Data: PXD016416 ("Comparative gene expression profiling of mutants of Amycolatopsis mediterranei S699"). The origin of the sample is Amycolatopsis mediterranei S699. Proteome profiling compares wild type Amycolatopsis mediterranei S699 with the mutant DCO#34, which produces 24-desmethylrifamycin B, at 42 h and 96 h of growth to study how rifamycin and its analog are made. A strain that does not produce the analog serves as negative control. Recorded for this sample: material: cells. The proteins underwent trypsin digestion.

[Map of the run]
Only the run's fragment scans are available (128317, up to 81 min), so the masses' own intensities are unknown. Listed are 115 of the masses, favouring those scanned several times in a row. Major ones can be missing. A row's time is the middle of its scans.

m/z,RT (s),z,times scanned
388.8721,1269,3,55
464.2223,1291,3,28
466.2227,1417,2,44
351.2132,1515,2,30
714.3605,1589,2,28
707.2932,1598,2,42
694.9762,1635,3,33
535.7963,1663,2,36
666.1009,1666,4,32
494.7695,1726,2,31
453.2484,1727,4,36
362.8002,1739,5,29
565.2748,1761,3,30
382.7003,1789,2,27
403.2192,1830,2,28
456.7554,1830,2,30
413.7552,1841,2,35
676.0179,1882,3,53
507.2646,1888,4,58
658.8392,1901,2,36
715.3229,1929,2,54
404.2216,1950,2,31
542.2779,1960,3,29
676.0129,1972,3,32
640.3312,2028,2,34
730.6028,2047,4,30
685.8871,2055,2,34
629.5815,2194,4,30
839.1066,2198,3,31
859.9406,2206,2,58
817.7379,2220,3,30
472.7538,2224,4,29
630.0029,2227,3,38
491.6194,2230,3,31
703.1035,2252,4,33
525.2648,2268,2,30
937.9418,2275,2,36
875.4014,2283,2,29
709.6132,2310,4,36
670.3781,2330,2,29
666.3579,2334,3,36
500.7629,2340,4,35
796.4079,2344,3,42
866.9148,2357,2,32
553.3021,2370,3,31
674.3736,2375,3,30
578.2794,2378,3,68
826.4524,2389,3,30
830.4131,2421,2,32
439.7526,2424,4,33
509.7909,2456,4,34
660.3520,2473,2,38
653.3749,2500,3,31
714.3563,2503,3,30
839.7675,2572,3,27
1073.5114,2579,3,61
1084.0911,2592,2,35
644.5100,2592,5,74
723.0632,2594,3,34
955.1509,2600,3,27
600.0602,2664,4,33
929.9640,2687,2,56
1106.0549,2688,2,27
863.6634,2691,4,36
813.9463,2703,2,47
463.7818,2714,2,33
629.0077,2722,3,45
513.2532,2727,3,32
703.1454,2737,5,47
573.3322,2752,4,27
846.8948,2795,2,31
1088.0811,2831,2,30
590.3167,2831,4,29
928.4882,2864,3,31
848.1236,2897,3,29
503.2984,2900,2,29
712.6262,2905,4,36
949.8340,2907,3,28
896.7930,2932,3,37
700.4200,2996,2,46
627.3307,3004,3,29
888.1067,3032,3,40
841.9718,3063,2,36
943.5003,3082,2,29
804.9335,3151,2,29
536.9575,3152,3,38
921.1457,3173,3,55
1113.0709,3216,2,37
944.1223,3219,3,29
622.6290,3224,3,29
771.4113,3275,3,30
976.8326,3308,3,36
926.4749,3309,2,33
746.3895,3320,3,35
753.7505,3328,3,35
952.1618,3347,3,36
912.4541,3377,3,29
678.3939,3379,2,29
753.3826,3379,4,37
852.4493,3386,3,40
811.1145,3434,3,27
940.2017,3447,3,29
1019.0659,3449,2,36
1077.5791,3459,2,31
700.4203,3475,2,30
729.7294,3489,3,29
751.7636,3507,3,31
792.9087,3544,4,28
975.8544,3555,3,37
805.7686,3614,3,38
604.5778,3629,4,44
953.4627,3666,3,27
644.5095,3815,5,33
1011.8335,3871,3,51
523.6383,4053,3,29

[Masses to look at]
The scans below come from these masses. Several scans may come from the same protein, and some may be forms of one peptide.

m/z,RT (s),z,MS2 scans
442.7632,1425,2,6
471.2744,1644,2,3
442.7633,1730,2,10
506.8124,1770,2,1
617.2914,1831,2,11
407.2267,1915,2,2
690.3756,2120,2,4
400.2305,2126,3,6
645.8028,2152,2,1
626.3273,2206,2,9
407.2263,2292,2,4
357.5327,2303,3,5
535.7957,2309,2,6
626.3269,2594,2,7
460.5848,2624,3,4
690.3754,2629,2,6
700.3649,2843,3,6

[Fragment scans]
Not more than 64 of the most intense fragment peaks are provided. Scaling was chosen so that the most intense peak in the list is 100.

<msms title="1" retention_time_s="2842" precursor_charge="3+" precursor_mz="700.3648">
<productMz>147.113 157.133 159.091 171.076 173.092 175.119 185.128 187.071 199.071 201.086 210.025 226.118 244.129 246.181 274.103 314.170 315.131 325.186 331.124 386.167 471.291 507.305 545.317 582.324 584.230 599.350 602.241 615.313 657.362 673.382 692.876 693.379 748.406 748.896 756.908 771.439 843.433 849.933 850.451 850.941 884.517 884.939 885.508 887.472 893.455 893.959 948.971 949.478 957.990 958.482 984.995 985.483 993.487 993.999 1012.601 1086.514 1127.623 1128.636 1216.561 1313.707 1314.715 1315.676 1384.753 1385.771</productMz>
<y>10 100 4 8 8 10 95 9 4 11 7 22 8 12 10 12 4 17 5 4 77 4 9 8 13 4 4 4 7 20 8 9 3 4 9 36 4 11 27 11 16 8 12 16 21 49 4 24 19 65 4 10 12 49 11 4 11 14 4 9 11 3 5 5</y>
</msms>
Top hit: LAESGEQAWDKIATQPQVK
Confidence: very strong
From: Membrane spanning protein (RAM_02195, A0A9R0NQV5)
Annotated peaks:
ion	m/z
a2	157.13
b2	185.13
y4	471.29
y7	771.44
y17-NH3²⁺	949.48
int QP	226.12
y16²⁺	893.46
y17²⁺	957.99
int PQV	325.19
y8	884.52
y10 iso1	1128.64
y2	246.18
b3	314.17
y18²⁺	993.49
y11 iso1	1314.72
int AE	201.09
y10	1127.62
y9	1012.60
y15²⁺	849.93
int ESG	274.10
y1	147.11
y12²⁺ iso1	693.38
y11	1313.71
int GE	187.07
y13²⁺	756.91
y12²⁺	692.88
int DK	244.13
int AT	173.09
y16-NH3²⁺	884.94
y5-NH3	582.32
y11²⁺	657.36
y12	1384.75
immonium W	159.09
y18-NH3²⁺	985.00
int GEQ	315.13
y5	599.35
y17-H2O²⁺	948.97
int GEQA	386.17
y13-NH3²⁺	748.41

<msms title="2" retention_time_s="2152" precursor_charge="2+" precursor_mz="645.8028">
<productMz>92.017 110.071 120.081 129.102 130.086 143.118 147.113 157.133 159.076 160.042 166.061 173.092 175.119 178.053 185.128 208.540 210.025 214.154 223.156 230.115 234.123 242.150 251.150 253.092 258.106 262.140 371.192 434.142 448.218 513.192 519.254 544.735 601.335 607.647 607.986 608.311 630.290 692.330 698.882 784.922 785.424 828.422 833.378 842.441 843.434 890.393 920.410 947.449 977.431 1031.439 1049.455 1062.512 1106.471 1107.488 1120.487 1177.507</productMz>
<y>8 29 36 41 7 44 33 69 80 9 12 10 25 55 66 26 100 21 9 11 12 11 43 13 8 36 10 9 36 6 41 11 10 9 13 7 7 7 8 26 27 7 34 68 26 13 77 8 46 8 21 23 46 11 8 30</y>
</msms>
Top hit: LAESGE[+57.0215]QAWDK
Confidence: very weak
Other possibilities: LAE[+57.0215]SGEQAWDK (very weak)
From: Membrane spanning protein (RAM_02195, A0A9R0NQV5), if the peptide is right
Annotated peaks (first sequence):
ion	m/z
a2	157.13
b2	185.13
y9	1106.47
y8	977.43
y1-H2O	129.10
y4	519.25
y2	262.14
y3	448.22
y6	833.38
y1	147.11
y10	1177.51
y7	890.39
y9-H2O²⁺	544.74
y5-NH3	630.29
y1-NH3	130.09

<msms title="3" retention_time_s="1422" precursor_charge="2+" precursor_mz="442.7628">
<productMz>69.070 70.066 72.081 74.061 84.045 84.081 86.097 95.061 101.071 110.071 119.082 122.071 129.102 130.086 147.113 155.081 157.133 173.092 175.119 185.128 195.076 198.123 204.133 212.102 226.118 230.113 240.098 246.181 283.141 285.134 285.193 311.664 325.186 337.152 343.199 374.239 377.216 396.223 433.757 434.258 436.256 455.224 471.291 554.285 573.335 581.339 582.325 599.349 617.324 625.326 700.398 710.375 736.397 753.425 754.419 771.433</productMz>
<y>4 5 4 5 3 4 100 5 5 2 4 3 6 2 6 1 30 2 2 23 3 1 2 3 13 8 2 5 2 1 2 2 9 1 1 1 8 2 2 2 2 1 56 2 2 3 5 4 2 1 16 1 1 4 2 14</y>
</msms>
Relative to scan 1, this peptide measures about 1214.56 Da lighter. Recurring here: that scan's b2, y1, y2, y4, y5 and y7.
Top hit: IATQPQVK
Confidence: very strong
From: Membrane spanning protein (RAM_02195, A0A9R0NQV5)
Annotated peaks:
ion	m/z
immonium L/I	86.10
y4	471.29
a2	157.13
b2	185.13
y6	700.40
y7	771.43
int QP	226.12
int PQV	325.19
int TQ	230.11
y7-H2O²⁺	377.22
y1-H2O	129.10
y1	147.11
y2	246.18
y5-NH3	582.33
immonium P	70.07
immonium Q	101.07
immonium T	74.06
y7-H2O	753.43
immonium V	72.08
immonium K-NH3	84.08
y5	599.35
immonium Q-NH3	84.05
int TQ-H2O	212.10
y1-NH3	130.09
int AT	173.09
b4-H2O	396.22
parent-H2O²⁺	433.76
y3	374.24
int QP-CO	198.12
int AT-H2O	155.08
int TQPQ	455.22

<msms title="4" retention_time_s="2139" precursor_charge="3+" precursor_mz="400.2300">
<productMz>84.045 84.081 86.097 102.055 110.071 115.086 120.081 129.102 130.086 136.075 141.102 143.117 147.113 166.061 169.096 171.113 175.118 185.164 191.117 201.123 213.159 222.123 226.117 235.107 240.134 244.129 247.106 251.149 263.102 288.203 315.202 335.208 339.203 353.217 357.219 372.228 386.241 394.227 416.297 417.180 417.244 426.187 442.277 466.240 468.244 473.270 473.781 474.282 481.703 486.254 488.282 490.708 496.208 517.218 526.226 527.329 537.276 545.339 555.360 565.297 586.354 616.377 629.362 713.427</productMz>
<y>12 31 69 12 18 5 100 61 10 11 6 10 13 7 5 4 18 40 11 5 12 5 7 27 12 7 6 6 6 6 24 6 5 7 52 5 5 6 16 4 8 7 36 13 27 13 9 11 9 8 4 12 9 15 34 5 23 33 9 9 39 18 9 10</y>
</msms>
Top hit: EKLDPAELRK
Confidence: very strong
From: Membrane spanning protein (RAM_02195, A0A9R0NQV5)
Annotated peaks:
ion	m/z
immonium L/I	86.10
y1-H2O	129.10
y6²⁺	357.22
y4	545.34
immonium K-NH3	84.08
b4-H2O	468.24
y5	616.38
y3	416.30
y1	147.11
b2-H2O	240.13
a1	102.06
immonium E-H2O	84.05
y6	713.43
y1-NH3	130.09
b5-H2O	565.30
b4	486.25
b3-H2O	353.22
parent-H2O³⁺	394.23
y4-H2O	527.33
Looks chimeric with: VIISAPAK (2+, m/z 399.76): b2 213.16, y3 315.20, y4 386.24, y5 473.27, y6 586.35

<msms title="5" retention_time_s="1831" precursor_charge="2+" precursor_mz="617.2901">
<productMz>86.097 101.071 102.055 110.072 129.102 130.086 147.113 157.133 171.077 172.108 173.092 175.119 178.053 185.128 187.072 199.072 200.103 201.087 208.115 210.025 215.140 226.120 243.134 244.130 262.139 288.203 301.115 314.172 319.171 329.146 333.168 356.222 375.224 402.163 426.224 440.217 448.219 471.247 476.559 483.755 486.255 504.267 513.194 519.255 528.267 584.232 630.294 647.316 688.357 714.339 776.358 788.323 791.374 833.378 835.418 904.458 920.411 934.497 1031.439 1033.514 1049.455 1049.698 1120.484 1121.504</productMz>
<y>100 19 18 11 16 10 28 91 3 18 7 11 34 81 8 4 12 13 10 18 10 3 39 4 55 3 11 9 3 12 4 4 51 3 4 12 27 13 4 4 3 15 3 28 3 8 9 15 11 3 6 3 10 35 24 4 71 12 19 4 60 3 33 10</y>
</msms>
Against scan 1, this peptide measures about 865.51 Da lighter. Recurring here: scan 1's b2, b3 and y1. Shifted by that mass: that scan's y12 to 519.26 (y4 here).
Top hit: LAESGEQAWDK
Confidence: very strong
From: Membrane spanning protein (RAM_02195, A0A9R0NQV5)
Annotated peaks:
ion	m/z
immonium L/I	86.10
a2	157.13
b2	185.13
y8	920.41
y9	1049.46
y2	262.14
y7	833.38
y10	1120.48
y1	147.11
y4	519.26
y3	448.22
y9-H2O	1031.44
immonium Q	101.07
int QA-CO	172.11
immonium E	102.06
y1-H2O	129.10
y5	647.32
int AE	201.09
int EQA	329.15
int QA	200.10
b5-H2O	440.22
y1-NH3	130.09
b3	314.17
y5-NH3	630.29
int GE	187.07
int AE-CO	173.09
y6	776.36
y2-H2O	244.13
int SGEQ	402.16

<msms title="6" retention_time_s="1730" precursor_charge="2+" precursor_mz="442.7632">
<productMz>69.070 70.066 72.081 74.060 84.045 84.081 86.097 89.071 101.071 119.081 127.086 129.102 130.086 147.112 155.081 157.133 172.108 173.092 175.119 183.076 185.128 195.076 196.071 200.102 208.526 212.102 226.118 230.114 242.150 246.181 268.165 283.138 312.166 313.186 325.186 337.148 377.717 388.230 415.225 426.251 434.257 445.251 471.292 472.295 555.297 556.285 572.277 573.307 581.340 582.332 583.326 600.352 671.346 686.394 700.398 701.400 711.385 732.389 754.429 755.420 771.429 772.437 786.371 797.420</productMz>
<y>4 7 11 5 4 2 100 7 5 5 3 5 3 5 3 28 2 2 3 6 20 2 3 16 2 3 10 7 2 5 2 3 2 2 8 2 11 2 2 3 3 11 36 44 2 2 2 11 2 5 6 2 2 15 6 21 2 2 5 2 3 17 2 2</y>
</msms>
Same precursor as scan 3, but 5 min later. Recurring here: that scan's b2, y1, y2, y4, y6 and y7.
Top hit: IATQPQVK
Confidence: very strong
From: Membrane spanning protein (RAM_02195, A0A9R0NQV5)
Annotated peaks:
ion	m/z
immonium L/I	86.10
y4	471.29
a2	157.13
b2	185.13
immonium V	72.08
int QP	226.12
int PQV	325.19
immonium P	70.07
int TQ	230.11
y6	700.40
y1-H2O	129.10
y1	147.11
immonium Q	101.07
immonium T	74.06
y2	246.18
immonium Q-NH3	84.05
int AT-H2O	155.08
int TQ-H2O	212.10
y7	771.43
y1-NH3	130.09
immonium K-NH3	84.08
int AT	173.09
b3-H2O	268.17

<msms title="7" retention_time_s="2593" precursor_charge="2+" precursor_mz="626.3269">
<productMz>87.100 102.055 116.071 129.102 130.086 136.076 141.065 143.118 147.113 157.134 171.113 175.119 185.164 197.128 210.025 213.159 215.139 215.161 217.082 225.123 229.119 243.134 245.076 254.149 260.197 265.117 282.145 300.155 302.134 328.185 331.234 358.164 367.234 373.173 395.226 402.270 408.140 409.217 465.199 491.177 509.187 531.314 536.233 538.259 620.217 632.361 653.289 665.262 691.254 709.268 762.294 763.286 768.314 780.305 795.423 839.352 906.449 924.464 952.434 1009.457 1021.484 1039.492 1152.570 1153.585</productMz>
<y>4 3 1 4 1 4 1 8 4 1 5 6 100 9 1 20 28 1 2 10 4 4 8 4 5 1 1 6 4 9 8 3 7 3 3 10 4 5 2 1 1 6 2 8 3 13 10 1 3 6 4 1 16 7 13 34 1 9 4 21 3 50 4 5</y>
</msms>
Top hit: VIDEYTEAALK
Confidence: very strong
From: Membrane spanning protein (RAM_02195, A0A9R0NQV5)
Annotated peaks:
ion	m/z
a2	185.16
y9	1039.49
b2	213.16
y6	632.36
y7	795.42
y4	402.27
b3	328.19
y8	924.46
y3	331.23
int DE	245.08
y5	531.31
y2	260.20
immonium Y	136.08
y10	1152.57
y1	147.11
int ID	229.12
int DEY	408.14
y1-H2O	129.10
int TEA	302.13
int TEAA	373.17
immonium E	102.06
y9-H2O	1021.48
int YTEA	465.20
int DE-CO	217.08
int YT	265.12
y8-H2O	906.45
y1-NH3	130.09
int DEYT	509.19
Looks chimeric with: ELGLADDEYAR (2+, m/z 626.30): y1 175.12, b2 243.13, b3 300.16, y3 409.22, y4 538.26, y5 653.29, y6 768.31, y7 839.35, y8 952.43, y9 1009.46

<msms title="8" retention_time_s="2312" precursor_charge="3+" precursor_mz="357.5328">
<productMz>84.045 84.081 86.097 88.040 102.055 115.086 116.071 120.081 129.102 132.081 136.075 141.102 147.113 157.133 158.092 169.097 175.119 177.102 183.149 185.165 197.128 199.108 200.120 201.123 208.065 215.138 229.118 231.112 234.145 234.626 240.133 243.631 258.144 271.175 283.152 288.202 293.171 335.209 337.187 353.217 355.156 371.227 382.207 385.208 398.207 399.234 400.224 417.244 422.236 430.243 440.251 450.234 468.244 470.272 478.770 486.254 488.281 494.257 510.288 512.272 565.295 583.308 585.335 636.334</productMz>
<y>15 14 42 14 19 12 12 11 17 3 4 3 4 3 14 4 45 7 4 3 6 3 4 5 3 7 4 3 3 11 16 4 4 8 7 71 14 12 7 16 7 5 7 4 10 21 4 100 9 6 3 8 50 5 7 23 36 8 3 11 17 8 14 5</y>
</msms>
Compared with scan 4, this peptide measures about 128.09 Da lighter. Recurring here: scan 4's b4. Moved by the same mass, divided by the ion's charge: scan 4's y3 to 288.20 (y2 here), y4 to 417.24 (y3 here), y5 to 488.28 (y4 here), y6 to 585.34 (y5 here), y6²⁺ to 293.17 (y5²⁺ here).
Top hit: EKLDPAELR
Confidence: very strong
From: Membrane spanning protein (RAM_02195, A0A9R0NQV5)
Annotated peaks:
ion	m/z
y3	417.24
y2	288.20
b4-H2O	468.24
y1	175.12
immonium L/I	86.10
y4	488.28
b4	486.25
y3-H2O	399.23
a1	102.06
b5-H2O	565.30
b2-H2O	240.13
b3-H2O	353.22
immonium E-H2O	84.05
y5	585.34
y5²⁺	293.17
immonium K-NH3	84.08
immonium D	88.04
y1-NH3	158.09
b4-H2O²⁺	234.63
b5	583.31
y2-NH3	271.18
b5-H2O²⁺	283.15
y4-H2O	470.27
b6-H2O	636.33
int LD-CO	201.12
b3	371.23
y3-H2O²⁺	200.12
b4²⁺	243.63
int PA	169.10
b2	258.14
int LD	229.12
int PA-CO	141.10

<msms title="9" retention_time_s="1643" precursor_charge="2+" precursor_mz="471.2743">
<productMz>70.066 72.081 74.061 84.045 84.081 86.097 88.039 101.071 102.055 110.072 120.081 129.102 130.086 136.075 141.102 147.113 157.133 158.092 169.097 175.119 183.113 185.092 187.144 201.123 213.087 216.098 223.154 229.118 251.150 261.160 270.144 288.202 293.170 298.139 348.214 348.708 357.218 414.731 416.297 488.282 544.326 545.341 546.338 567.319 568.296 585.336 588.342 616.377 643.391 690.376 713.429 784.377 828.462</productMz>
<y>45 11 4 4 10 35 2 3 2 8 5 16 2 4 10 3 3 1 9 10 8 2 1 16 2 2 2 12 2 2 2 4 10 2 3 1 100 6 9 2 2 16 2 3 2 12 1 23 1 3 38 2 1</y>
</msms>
Compared with scan 4, this peptide measures about 257.13 Da lighter. Shared peaks include scan 4's y1, y3, y4, y5, y6 and y6²⁺. Shifted by that mass: that scan's b4 to 229.12 (b2 here).
Top hit: LDPAELRK
Confidence: very strong
From: Membrane spanning protein (RAM_02195, A0A9R0NQV5)
Annotated peaks:
ion	m/z
y6²⁺	357.22
immonium P	70.07
y6	713.43
immonium L/I	86.10
y5	616.38
y4	545.34
y1-H2O	129.10
a2	201.12
b2	229.12
immonium K-NH3	84.08
int PA-CO	141.10
int PA	169.10
y3	416.30
y7²⁺	414.73
immonium E-H2O	84.05
y1	147.11
y6-H2O²⁺	348.21
int PAE	298.14
y1-NH3	130.09
immonium E	102.06
int DP-CO	185.09
int DP	213.09
immonium D	88.04
y6-NH3²⁺	348.71
y7	828.46

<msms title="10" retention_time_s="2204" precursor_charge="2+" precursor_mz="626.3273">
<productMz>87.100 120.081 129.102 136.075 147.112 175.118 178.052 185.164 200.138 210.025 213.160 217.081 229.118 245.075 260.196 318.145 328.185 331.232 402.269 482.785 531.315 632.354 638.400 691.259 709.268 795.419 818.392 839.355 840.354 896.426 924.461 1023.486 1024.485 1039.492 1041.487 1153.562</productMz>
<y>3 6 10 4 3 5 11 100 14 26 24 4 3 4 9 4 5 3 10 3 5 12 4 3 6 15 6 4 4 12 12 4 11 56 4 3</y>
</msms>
Same precursor as scan 7, but 6 min earlier. The peaks in common include scan 7's y2, y3, y4, y5, y6, y7, y8 and y9.
Top hit: VIDEYTEAALK
Confidence: very strong
From: Membrane spanning protein (RAM_02195, A0A9R0NQV5)
Annotated peaks:
ion	m/z
a2	185.16
y9	1039.49
b2	213.16
y7	795.42
y6	632.35
y8	924.46
y4	402.27
y1-H2O	129.10
y2	260.20
b3	328.19
y5	531.32
immonium Y	136.08
int DE	245.08
int DE-CO	217.08
y3	331.23
y1	147.11
int ID	229.12

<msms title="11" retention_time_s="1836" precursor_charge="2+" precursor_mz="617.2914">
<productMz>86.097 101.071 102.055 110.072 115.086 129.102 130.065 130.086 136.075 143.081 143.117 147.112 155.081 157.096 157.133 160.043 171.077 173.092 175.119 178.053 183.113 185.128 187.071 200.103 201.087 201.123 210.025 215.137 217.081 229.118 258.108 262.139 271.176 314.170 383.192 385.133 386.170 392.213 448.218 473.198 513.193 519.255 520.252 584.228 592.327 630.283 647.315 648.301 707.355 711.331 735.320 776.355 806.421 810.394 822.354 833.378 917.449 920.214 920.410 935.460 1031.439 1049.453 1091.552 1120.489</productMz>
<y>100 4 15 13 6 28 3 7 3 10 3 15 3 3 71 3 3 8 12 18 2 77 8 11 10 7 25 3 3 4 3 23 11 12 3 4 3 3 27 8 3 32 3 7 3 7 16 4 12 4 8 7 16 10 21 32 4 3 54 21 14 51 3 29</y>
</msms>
Same precursor as scan 5 and at about the same time. Shared peaks include scan 5's y3, y4, y5, y6, y7, y8, y9 and y10.
Top hit: LAESGEQAWDK
Confidence: very strong
From: Membrane spanning protein (RAM_02195, A0A9R0NQV5)
Annotated peaks:
ion	m/z
immonium L/I	86.10
b2	185.13
a2	157.13
y8	920.41
y9	1049.45
y7	833.38
y4	519.26
y10	1120.49
y1-H2O	129.10
y3	448.22
y2	262.14
y5	647.32
immonium E	102.06
y1	147.11
y9-H2O	1031.44
b3	314.17
int QA	200.10
int AE	201.09
int AE-CO	173.09
int GE	187.07
y1-NH3	130.09
y6	776.36
y5-NH3	630.28
immonium Q	101.07
int ES	217.08
int EQ	258.11
b4-H2O	383.19

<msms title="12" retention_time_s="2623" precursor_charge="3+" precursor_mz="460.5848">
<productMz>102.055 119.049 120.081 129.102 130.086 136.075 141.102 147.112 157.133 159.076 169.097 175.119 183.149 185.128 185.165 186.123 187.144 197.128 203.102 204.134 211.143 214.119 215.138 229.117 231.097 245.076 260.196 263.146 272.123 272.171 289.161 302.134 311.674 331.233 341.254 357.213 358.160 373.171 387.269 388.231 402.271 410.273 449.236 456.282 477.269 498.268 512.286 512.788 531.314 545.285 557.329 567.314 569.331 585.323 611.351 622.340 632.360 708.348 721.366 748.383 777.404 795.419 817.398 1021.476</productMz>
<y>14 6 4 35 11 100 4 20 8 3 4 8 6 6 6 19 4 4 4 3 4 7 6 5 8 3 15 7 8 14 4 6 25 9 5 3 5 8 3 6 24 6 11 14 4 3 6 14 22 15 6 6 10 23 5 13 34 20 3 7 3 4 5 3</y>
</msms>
Relative to scan 10, the neutral mass is about 128.09 Da heavier. The peaks in common include scan 10's y1, y2, y3, y4, y5, y6 and y7. Shifted by that mass: that scan's b2 to 341.25 (b3 here), b3 to 456.28 (b4 here).
Top hit: KVIDEYTEAALK
Confidence: very strong
From: Membrane spanning protein (RAM_02195, A0A9R0NQV5)
Annotated peaks:
ion	m/z
immonium Y	136.08
y1-H2O	129.10
y6	632.36
y4	402.27
b5	585.32
y5	531.31
y1	147.11
y2	260.20
immonium E	102.06
b4	456.28
y1-NH3	130.09
y3	331.23
int EAA	272.12
int TEAA	373.17
int AL-CO	157.13
int TE	231.10
b6	748.38
b5-H2O	567.31
int TEA	302.13
a5	557.33
int AL	185.13
int IDE	358.16
int ID	229.12
b3	341.25
int TE-CO	203.10
b2-NH3	211.14
y7	795.42
int DE	245.08
y9-H2O	1021.48

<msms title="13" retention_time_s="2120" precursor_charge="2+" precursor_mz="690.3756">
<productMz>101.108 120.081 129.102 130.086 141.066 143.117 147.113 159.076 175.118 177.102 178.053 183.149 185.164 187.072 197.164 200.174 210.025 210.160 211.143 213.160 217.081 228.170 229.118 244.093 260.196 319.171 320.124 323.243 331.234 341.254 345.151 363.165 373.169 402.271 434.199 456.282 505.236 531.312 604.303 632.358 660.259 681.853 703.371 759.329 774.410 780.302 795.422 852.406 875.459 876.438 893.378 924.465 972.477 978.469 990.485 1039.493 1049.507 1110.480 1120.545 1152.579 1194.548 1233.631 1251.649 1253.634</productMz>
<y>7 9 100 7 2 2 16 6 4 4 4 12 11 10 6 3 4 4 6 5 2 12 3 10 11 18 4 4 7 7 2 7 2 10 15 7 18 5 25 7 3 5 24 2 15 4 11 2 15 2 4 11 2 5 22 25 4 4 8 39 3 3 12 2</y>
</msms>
The same neutral mass as scan 12, at another charge, but 8 min earlier. The peaks in common include scan 12's b4, y1, y2, y3, y4, y5, y6 and y7.
Top hit: KVIDEYTEAALK
Confidence: very strong
From: Membrane spanning protein (RAM_02195, A0A9R0NQV5)
Annotated peaks:
ion	m/z
y1-H2O	129.10
y10	1152.58
y9	1039.49
y1	147.11
y11	1251.65
b2	228.17
y2	260.20
y8	924.47
y7	795.42
y4	402.27
b10	1120.55
y3	331.23
y1-NH3	130.09
a1	101.11
b3	341.25
y6	632.36
b4	456.28
b2-NH3	211.14
b8	978.47
y5	531.31
parent-NH3²⁺	681.85
b9	1049.51
b2-H2O	210.16
b3-H2O	323.24
b11	1233.63
a2	200.17
int TEAA	373.17
Looks chimeric with: GEGFDTAVVADGSR (2+, m/z 690.82): y1 175.12, b2 187.07, b3 244.09, y3 319.17, y4 434.20, y5 505.24, y6 604.30, y7 703.37, y8 774.41, y9 875.46, y10 990.49

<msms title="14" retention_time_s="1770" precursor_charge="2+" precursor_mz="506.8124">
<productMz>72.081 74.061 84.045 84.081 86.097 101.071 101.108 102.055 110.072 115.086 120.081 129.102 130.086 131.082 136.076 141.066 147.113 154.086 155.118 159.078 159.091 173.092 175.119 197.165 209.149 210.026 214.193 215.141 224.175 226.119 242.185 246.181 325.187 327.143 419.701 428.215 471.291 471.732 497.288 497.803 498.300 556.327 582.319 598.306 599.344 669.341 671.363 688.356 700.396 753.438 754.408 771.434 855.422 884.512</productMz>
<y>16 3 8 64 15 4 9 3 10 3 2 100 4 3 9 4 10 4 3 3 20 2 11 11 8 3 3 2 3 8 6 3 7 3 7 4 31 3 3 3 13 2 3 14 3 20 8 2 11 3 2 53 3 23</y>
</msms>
Against scan 6, the neutral mass is about 128.10 Da heavier. The peaks in common include scan 6's y1, y2, y4, y6 and y7.
Top hit: KIATQPQVK
Confidence: very strong
From: Membrane spanning protein (RAM_02195, A0A9R0NQV5)
Annotated peaks:
ion	m/z
y1-H2O	129.10
immonium K-NH3	84.08
y7	771.43
y4	471.29
y8	884.51
immonium V	72.08
immonium L/I	86.10
parent-NH3²⁺	498.30
y6	700.40
y1	147.11
a1	101.11
immonium Q-NH3	84.05
int PQV	325.19
b2	242.19
y1-NH3	130.09
immonium Q	101.07
parent-H2O²⁺	497.80
y2	246.18
immonium T	74.06
b2-H2O	224.18
a2	214.19
y5-NH3	582.32
y5	599.34
y7-NH3	754.41

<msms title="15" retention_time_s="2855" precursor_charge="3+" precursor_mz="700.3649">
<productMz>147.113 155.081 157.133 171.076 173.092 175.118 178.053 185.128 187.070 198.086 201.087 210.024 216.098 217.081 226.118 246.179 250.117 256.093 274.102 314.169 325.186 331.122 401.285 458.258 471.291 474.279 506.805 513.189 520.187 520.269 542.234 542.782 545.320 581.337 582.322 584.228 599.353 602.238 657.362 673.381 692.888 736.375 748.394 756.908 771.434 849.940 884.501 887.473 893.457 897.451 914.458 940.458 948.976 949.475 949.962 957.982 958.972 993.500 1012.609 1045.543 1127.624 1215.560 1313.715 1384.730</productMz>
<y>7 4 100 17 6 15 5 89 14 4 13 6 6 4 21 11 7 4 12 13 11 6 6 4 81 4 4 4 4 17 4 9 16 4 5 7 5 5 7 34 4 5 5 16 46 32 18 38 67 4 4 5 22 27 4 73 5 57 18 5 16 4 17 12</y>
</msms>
The same precursor as scan 1 and at about the same time. The peaks in common include that scan's y11, y11²⁺, y12²⁺, y13²⁺, y15²⁺, y16²⁺, y17²⁺ and y18²⁺.
Top hit: LAESGEQAWDKIATQPQVK
Confidence: very strong
From: Membrane spanning protein (RAM_02195, A0A9R0NQV5)
Annotated peaks:
ion	m/z
a2	157.13
b2	185.13
y4	471.29
y17²⁺	957.98
y16²⁺	893.46
y18²⁺	993.50
y7	771.43
y15²⁺	849.94
y17-NH3²⁺	949.48
y17-H2O²⁺	948.98
int QP	226.12
y9	1012.61
y11	1313.72
y10	1127.62
y13²⁺	756.91
int GE	187.07
b3	314.17
int AE	201.09
int ESG	274.10
int PQV	325.19
y2	246.18
y11²⁺	657.36
y1	147.11
int AT	173.09
y5-NH3	582.32
y13-NH3²⁺	748.39
y5	599.35
int AT-H2O	155.08
y12²⁺	692.89
int ESG-H2O	256.09
b11	1215.56
y9²⁺	506.81
int ES	217.08

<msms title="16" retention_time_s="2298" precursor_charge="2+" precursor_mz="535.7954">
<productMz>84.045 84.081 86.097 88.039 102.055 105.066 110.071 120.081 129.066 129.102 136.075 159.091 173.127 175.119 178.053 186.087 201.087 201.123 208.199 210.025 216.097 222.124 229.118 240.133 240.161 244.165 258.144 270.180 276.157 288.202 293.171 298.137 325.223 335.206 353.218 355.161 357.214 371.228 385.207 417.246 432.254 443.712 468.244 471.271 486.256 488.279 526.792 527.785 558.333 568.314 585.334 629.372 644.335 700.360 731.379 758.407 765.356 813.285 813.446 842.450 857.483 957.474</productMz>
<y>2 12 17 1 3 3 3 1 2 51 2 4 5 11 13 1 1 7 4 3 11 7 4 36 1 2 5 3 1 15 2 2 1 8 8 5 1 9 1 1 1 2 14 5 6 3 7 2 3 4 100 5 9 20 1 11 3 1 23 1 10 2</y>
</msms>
The same neutral mass as scan 8, at another charge and at about the same time. Recurring here: that scan's b3, b4, y1, y2, y3, y4, y5 and y5²⁺.
Top hit: EKLDPAELR
Confidence: very strong
From: Membrane spanning protein (RAM_02195, A0A9R0NQV5)
Annotated peaks:
ion	m/z
y5	585.33
b2-H2O	240.13
y7	813.45
y6	700.36
immonium L/I	86.10
y2	288.20
b4-H2O	468.24
immonium K-NH3	84.08
y1	175.12
b3	371.23
b3-H2O	353.22
parent-H2O²⁺	526.79
int LD-CO	201.12
b4	486.26
b2	258.14
y8²⁺	471.27
int LD	229.12
y5-NH3	568.31
y4	488.28
a1	102.06
immonium E-H2O	84.05
y5²⁺	293.17
int PAE	298.14
y3	417.25
int KLD	357.21
immonium D	88.04
int AE	201.09

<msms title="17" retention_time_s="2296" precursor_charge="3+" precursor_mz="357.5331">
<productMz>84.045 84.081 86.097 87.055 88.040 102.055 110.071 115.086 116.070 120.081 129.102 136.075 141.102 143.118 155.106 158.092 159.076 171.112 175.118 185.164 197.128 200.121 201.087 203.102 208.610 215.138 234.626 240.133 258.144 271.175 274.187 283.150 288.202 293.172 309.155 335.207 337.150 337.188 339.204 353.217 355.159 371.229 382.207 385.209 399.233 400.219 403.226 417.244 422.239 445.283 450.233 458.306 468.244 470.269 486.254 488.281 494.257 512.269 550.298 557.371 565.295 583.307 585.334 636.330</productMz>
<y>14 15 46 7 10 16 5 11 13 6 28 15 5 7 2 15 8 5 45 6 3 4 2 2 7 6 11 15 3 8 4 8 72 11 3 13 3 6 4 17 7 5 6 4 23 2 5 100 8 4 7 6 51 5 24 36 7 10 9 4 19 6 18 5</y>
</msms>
The same precursor as scan 8 and at about the same time. Shared peaks include that scan's b4, b5, y1, y2, y3, y4, y5 and y5²⁺.
Top hit: EKLDPAELR
Confidence: very strong
From: Membrane spanning protein (RAM_02195, A0A9R0NQV5)
Annotated peaks:
ion	m/z
y3	417.24
y2	288.20
b4-H2O	468.24
immonium L/I	86.10
y1	175.12
y4	488.28
b4	486.25
y3-H2O	399.23
b5-H2O	565.30
y5	585.33
b3-H2O	353.22
a1	102.06
y1-NH3	158.09
b2-H2O	240.13
immonium K-NH3	84.08
immonium E-H2O	84.05
b4-H2O²⁺	234.63
y5²⁺	293.17
immonium D	88.04
b5-H2O²⁺	283.15
y2-NH3	271.18
b5	583.31
y4-H2O	470.27
b3	371.23
b6-H2O	636.33
y3-H2O²⁺	200.12
b2	258.14
y3-NH3	400.22
int AE	201.09

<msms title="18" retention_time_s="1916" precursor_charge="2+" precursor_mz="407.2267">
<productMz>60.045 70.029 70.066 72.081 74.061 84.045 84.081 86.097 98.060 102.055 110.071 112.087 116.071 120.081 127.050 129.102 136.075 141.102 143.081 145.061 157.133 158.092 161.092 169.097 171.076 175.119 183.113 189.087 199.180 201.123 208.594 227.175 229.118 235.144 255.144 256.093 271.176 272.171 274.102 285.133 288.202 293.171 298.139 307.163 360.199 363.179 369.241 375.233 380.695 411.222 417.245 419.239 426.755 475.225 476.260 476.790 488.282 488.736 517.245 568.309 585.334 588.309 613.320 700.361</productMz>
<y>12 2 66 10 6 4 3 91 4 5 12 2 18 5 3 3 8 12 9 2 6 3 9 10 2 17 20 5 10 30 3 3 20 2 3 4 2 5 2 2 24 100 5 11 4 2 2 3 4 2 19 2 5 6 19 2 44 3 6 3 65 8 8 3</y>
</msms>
Against scan 9, this peptide measures about 128.10 Da lighter. Recurring here: scan 9's b2. Moved by the same mass, divided by the ion's charge: that scan's y3 to 288.20 (y2 here), y4 to 417.25 (y3 here), y5 to 488.28 (y4 here), y6 to 585.33 (y5 here), y6²⁺ to 293.17 (y5²⁺ here).
Top hit: LDPAELR
Confidence: strong
From: Membrane spanning protein (RAM_02195, A0A9R0NQV5)
Annotated peaks:
ion	m/z
y5²⁺	293.17
immonium L/I	86.10
immonium P	70.07
y5	585.33
y4	488.28
a2	201.12
y2	288.20
b2	229.12
y3	417.25
y1	175.12
int PA-CO	141.10
int PA	169.10
immonium E	102.06
int PAE	298.14
immonium E-H2O	84.05
y5-NH3	568.31
y6	700.36
y1-NH3	158.09
immonium R-NH3	112.09
int PAEL	411.22
y2-NH3	271.18

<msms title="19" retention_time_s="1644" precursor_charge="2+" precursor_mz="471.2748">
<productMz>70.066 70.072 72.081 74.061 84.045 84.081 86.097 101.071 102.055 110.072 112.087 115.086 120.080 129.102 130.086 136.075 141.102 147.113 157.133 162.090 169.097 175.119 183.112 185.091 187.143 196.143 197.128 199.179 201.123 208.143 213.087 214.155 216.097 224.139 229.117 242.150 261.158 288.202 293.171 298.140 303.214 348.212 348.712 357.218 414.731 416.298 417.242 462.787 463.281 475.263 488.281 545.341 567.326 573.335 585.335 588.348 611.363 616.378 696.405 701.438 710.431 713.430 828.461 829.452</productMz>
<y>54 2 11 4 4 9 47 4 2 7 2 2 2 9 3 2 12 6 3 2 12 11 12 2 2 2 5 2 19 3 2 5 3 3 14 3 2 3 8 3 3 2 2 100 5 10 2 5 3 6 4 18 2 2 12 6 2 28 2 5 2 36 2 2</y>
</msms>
Same precursor as scan 9 and at about the same time. The peaks in common include scan 9's y1, y3, y4, y5, y6, y6²⁺, y7 and y7²⁺.
Top hit: LDPAELRK
Confidence: very strong
From: Membrane spanning protein (RAM_02195, A0A9R0NQV5)
Annotated peaks:
ion	m/z
y6²⁺	357.22
immonium P	70.07
immonium L/I	86.10
y6	713.43
y5	616.38
a2	201.12
y4	545.34
b2	229.12
int PA-CO	141.10
int PA	169.10
y3	416.30
y1-H2O	129.10
immonium K-NH3	84.08
y1	147.11
y7²⁺	414.73
immonium E-H2O	84.05
y1-NH3	130.09
y2	303.21
int PAE	298.14
int DP	213.09
int PAELR	567.33
int DP-CO	185.09
y6-NH3	696.41
immonium E	102.06
y6-H2O²⁺	348.21
y7	828.46
immonium R-NH3	112.09

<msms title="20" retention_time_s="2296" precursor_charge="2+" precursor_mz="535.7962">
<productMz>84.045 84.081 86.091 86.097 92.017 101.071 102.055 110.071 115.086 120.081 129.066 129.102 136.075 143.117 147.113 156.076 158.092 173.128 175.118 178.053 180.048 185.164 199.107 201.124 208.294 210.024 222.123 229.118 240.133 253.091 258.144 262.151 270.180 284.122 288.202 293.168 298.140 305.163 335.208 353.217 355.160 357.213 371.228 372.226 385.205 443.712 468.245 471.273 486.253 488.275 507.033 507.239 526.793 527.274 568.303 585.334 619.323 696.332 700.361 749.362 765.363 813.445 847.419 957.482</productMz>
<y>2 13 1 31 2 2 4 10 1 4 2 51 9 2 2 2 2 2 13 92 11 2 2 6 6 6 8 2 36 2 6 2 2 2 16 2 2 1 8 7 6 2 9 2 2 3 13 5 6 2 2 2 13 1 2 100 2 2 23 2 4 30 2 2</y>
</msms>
Same neutral mass as scan 17, at another charge and at about the same time. Recurring here: that scan's b2, b3, b4, y1, y2, y5 and y5²⁺.
Top hit: EKLDPAELR
Confidence: very strong
From: Membrane spanning protein (RAM_02195, A0A9R0NQV5)
Annotated peaks:
ion	m/z
y5	585.33
b2-H2O	240.13
immonium L/I	86.10
y7	813.45
y6	700.36
y2	288.20
b4-H2O	468.25
y1	175.12
immonium K-NH3	84.08
parent-H2O²⁺	526.79
b3	371.23
b3-H2O	353.22
b4	486.25
b2	258.14
int LD-CO	201.12
y8²⁺	471.27
a1	102.06
int KLD	357.21
y5-NH3	568.30
immonium E-H2O	84.05
y5²⁺	293.17
int LD	229.12
y1-NH3	158.09
int DPA	284.12
int PAE	298.14

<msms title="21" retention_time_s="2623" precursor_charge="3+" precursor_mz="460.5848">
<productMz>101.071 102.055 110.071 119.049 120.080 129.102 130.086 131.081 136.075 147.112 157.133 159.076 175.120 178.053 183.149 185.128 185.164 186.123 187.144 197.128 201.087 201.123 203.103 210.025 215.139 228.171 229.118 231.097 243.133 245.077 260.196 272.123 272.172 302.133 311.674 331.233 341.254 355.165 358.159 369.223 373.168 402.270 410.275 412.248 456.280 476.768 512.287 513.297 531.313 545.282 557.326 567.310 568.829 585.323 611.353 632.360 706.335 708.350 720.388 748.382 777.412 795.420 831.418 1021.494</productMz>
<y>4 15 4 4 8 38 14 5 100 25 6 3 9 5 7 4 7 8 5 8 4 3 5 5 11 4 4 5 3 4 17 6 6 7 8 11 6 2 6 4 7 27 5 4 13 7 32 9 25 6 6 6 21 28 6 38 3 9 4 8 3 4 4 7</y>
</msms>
Same precursor as scan 12 and at about the same time. The peaks in common include that scan's b6, y1, y2, y3, y4, y5, y6 and y7.
Top hit: KVIDEYTEAALK
Confidence: very strong
From: Membrane spanning protein (RAM_02195, A0A9R0NQV5)
Annotated peaks:
ion	m/z
immonium Y	136.08
y1-H2O	129.10
y6	632.36
b5	585.32
y4	402.27
y1	147.11
y5	531.31
y2	260.20
immonium E	102.06
y1-NH3	130.09
b4	456.28
y3	331.23
y5-H2O	513.30
b6	748.38
int TEAA	373.17
int TEA	302.13
a5	557.33
b3	341.25
int IDE	358.16
int AL-CO	157.13
int EAA	272.12
b5-H2O	567.31
int TE	231.10
int TE-CO	203.10
int AL	185.13
a6	720.39
int DE	245.08
int ID	229.12
y7	795.42
b2	228.17
int EA	201.09
b7-H2O	831.42
y7-H2O	777.41
int ID-CO	201.12

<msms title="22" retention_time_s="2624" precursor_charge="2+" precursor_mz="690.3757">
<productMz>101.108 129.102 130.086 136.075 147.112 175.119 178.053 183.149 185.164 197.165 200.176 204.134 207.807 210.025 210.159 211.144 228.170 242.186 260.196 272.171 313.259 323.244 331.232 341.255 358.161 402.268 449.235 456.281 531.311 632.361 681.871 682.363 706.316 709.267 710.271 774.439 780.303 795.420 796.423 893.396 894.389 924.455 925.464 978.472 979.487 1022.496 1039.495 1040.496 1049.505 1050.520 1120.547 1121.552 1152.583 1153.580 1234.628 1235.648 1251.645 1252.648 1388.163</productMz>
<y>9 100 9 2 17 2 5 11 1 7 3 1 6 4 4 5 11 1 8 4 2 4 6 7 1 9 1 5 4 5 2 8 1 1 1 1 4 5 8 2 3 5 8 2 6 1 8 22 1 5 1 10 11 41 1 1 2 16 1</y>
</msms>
Same precursor as scan 13, but 8 min later. Shared peaks include that scan's y4, y5, y6, y7, y8, y9, y10 and y11.
Top hit: KVIDEYTEAALK
Confidence: very strong
From: Membrane spanning protein (RAM_02195, A0A9R0NQV5)
Annotated peaks:
ion	m/z
y1-H2O	129.10
y1	147.11
b2	228.17
y10	1152.58
y1-NH3	130.09
a1	101.11
y4	402.27
y9	1039.50
y2	260.20
b3	341.26
y3	331.23
y7	795.42
y8	924.46
b4	456.28
y6	632.36
b2-NH3	211.14
b2-H2O	210.16
b3-H2O	323.24
y5	531.31
a2	200.18
y11	1251.65
b8	978.47
immonium Y	136.08
a3	313.26
b10	1120.55
y11-NH3	1234.63
int IDE	358.16
y2-H2O	242.19
b9	1049.51

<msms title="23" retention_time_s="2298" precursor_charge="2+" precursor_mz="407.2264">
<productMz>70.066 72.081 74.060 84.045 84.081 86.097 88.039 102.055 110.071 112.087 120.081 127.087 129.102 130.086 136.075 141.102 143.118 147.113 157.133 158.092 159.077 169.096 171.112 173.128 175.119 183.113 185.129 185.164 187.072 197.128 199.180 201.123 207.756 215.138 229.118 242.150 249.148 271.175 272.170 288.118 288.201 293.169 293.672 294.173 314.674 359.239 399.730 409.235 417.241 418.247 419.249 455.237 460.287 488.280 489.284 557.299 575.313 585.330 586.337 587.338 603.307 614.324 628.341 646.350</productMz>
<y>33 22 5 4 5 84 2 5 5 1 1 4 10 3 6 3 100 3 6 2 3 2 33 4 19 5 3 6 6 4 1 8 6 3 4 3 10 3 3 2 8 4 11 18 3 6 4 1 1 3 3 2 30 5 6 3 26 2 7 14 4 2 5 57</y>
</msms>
Same precursor as scan 18, but 6 min later. The peaks in common include scan 18's b2, y1, y2, y3, y4, y5 and y5²⁺.
Top hit: LDPAELR
Confidence: moderate
From: Membrane spanning protein (RAM_02195, A0A9R0NQV5), if the peptide is right
Annotated peaks:
ion	m/z
immonium L/I	86.10
immonium P	70.07
y1	175.12
y2	288.20
a2	201.12
y4	488.28
immonium E	102.06
y5²⁺	293.17
immonium E-H2O	84.05
b2	229.12
y2-NH3	271.18
y5	585.33
y1-NH3	158.09
immonium D	88.04
immonium R-NH3	112.09
y3	417.24

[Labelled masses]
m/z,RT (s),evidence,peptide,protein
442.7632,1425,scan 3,IATQPQVK,Membrane spanning protein (A0A9R0NQV5)
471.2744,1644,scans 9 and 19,LDPAELRK,Membrane spanning protein (A0A9R0NQV5)
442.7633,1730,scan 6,IATQPQVK,Membrane spanning protein (A0A9R0NQV5)
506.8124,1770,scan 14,KIATQPQVK,Membrane spanning protein (A0A9R0NQV5)
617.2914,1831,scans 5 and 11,LAESGEQAWDK,Membrane spanning protein (A0A9R0NQV5)
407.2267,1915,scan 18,LDPAELR,Membrane spanning protein (A0A9R0NQV5)
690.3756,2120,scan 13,KVIDEYTEAALK,Membrane spanning protein (A0A9R0NQV5)
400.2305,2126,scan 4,EKLDPAELRK,Membrane spanning protein (A0A9R0NQV5)
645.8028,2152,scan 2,LAESGE[+57.0215]QAWDK (only a guess),"Membrane spanning protein (A0A9R0NQV5), if the peptide is right"
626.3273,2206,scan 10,VIDEYTEAALK,Membrane spanning protein (A0A9R0NQV5)
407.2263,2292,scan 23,LDPAELR (uncertain),"Membrane spanning protein (A0A9R0NQV5), if the peptide is right"
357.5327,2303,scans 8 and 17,EKLDPAELR,Membrane spanning protein (A0A9R0NQV5)
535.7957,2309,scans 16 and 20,EKLDPAELR,Membrane spanning protein (A0A9R0NQV5)
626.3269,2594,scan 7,VIDEYTEAALK,Membrane spanning protein (A0A9R0NQV5)
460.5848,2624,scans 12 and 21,KVIDEYTEAALK,Membrane spanning protein (A0A9R0NQV5)
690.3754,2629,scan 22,KVIDEYTEAALK,Membrane spanning protein (A0A9R0NQV5)
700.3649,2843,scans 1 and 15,LAESGEQAWDKIATQPQVK,Membrane spanning protein (A0A9R0NQV5)

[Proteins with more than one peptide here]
- Scans 1, 3, 4, 5, 6, 7, 8, 9, 10, 11, 12, 13, 14, 15, 16, 17, 18, 19, 20, 21 and 22: 10 peptides of Membrane spanning protein (RAM_02195, A0A9R0NQV5). These scans cover residues 72-92 and 97-115 of its 229 residues. Scans 2 and 23 may belong here too.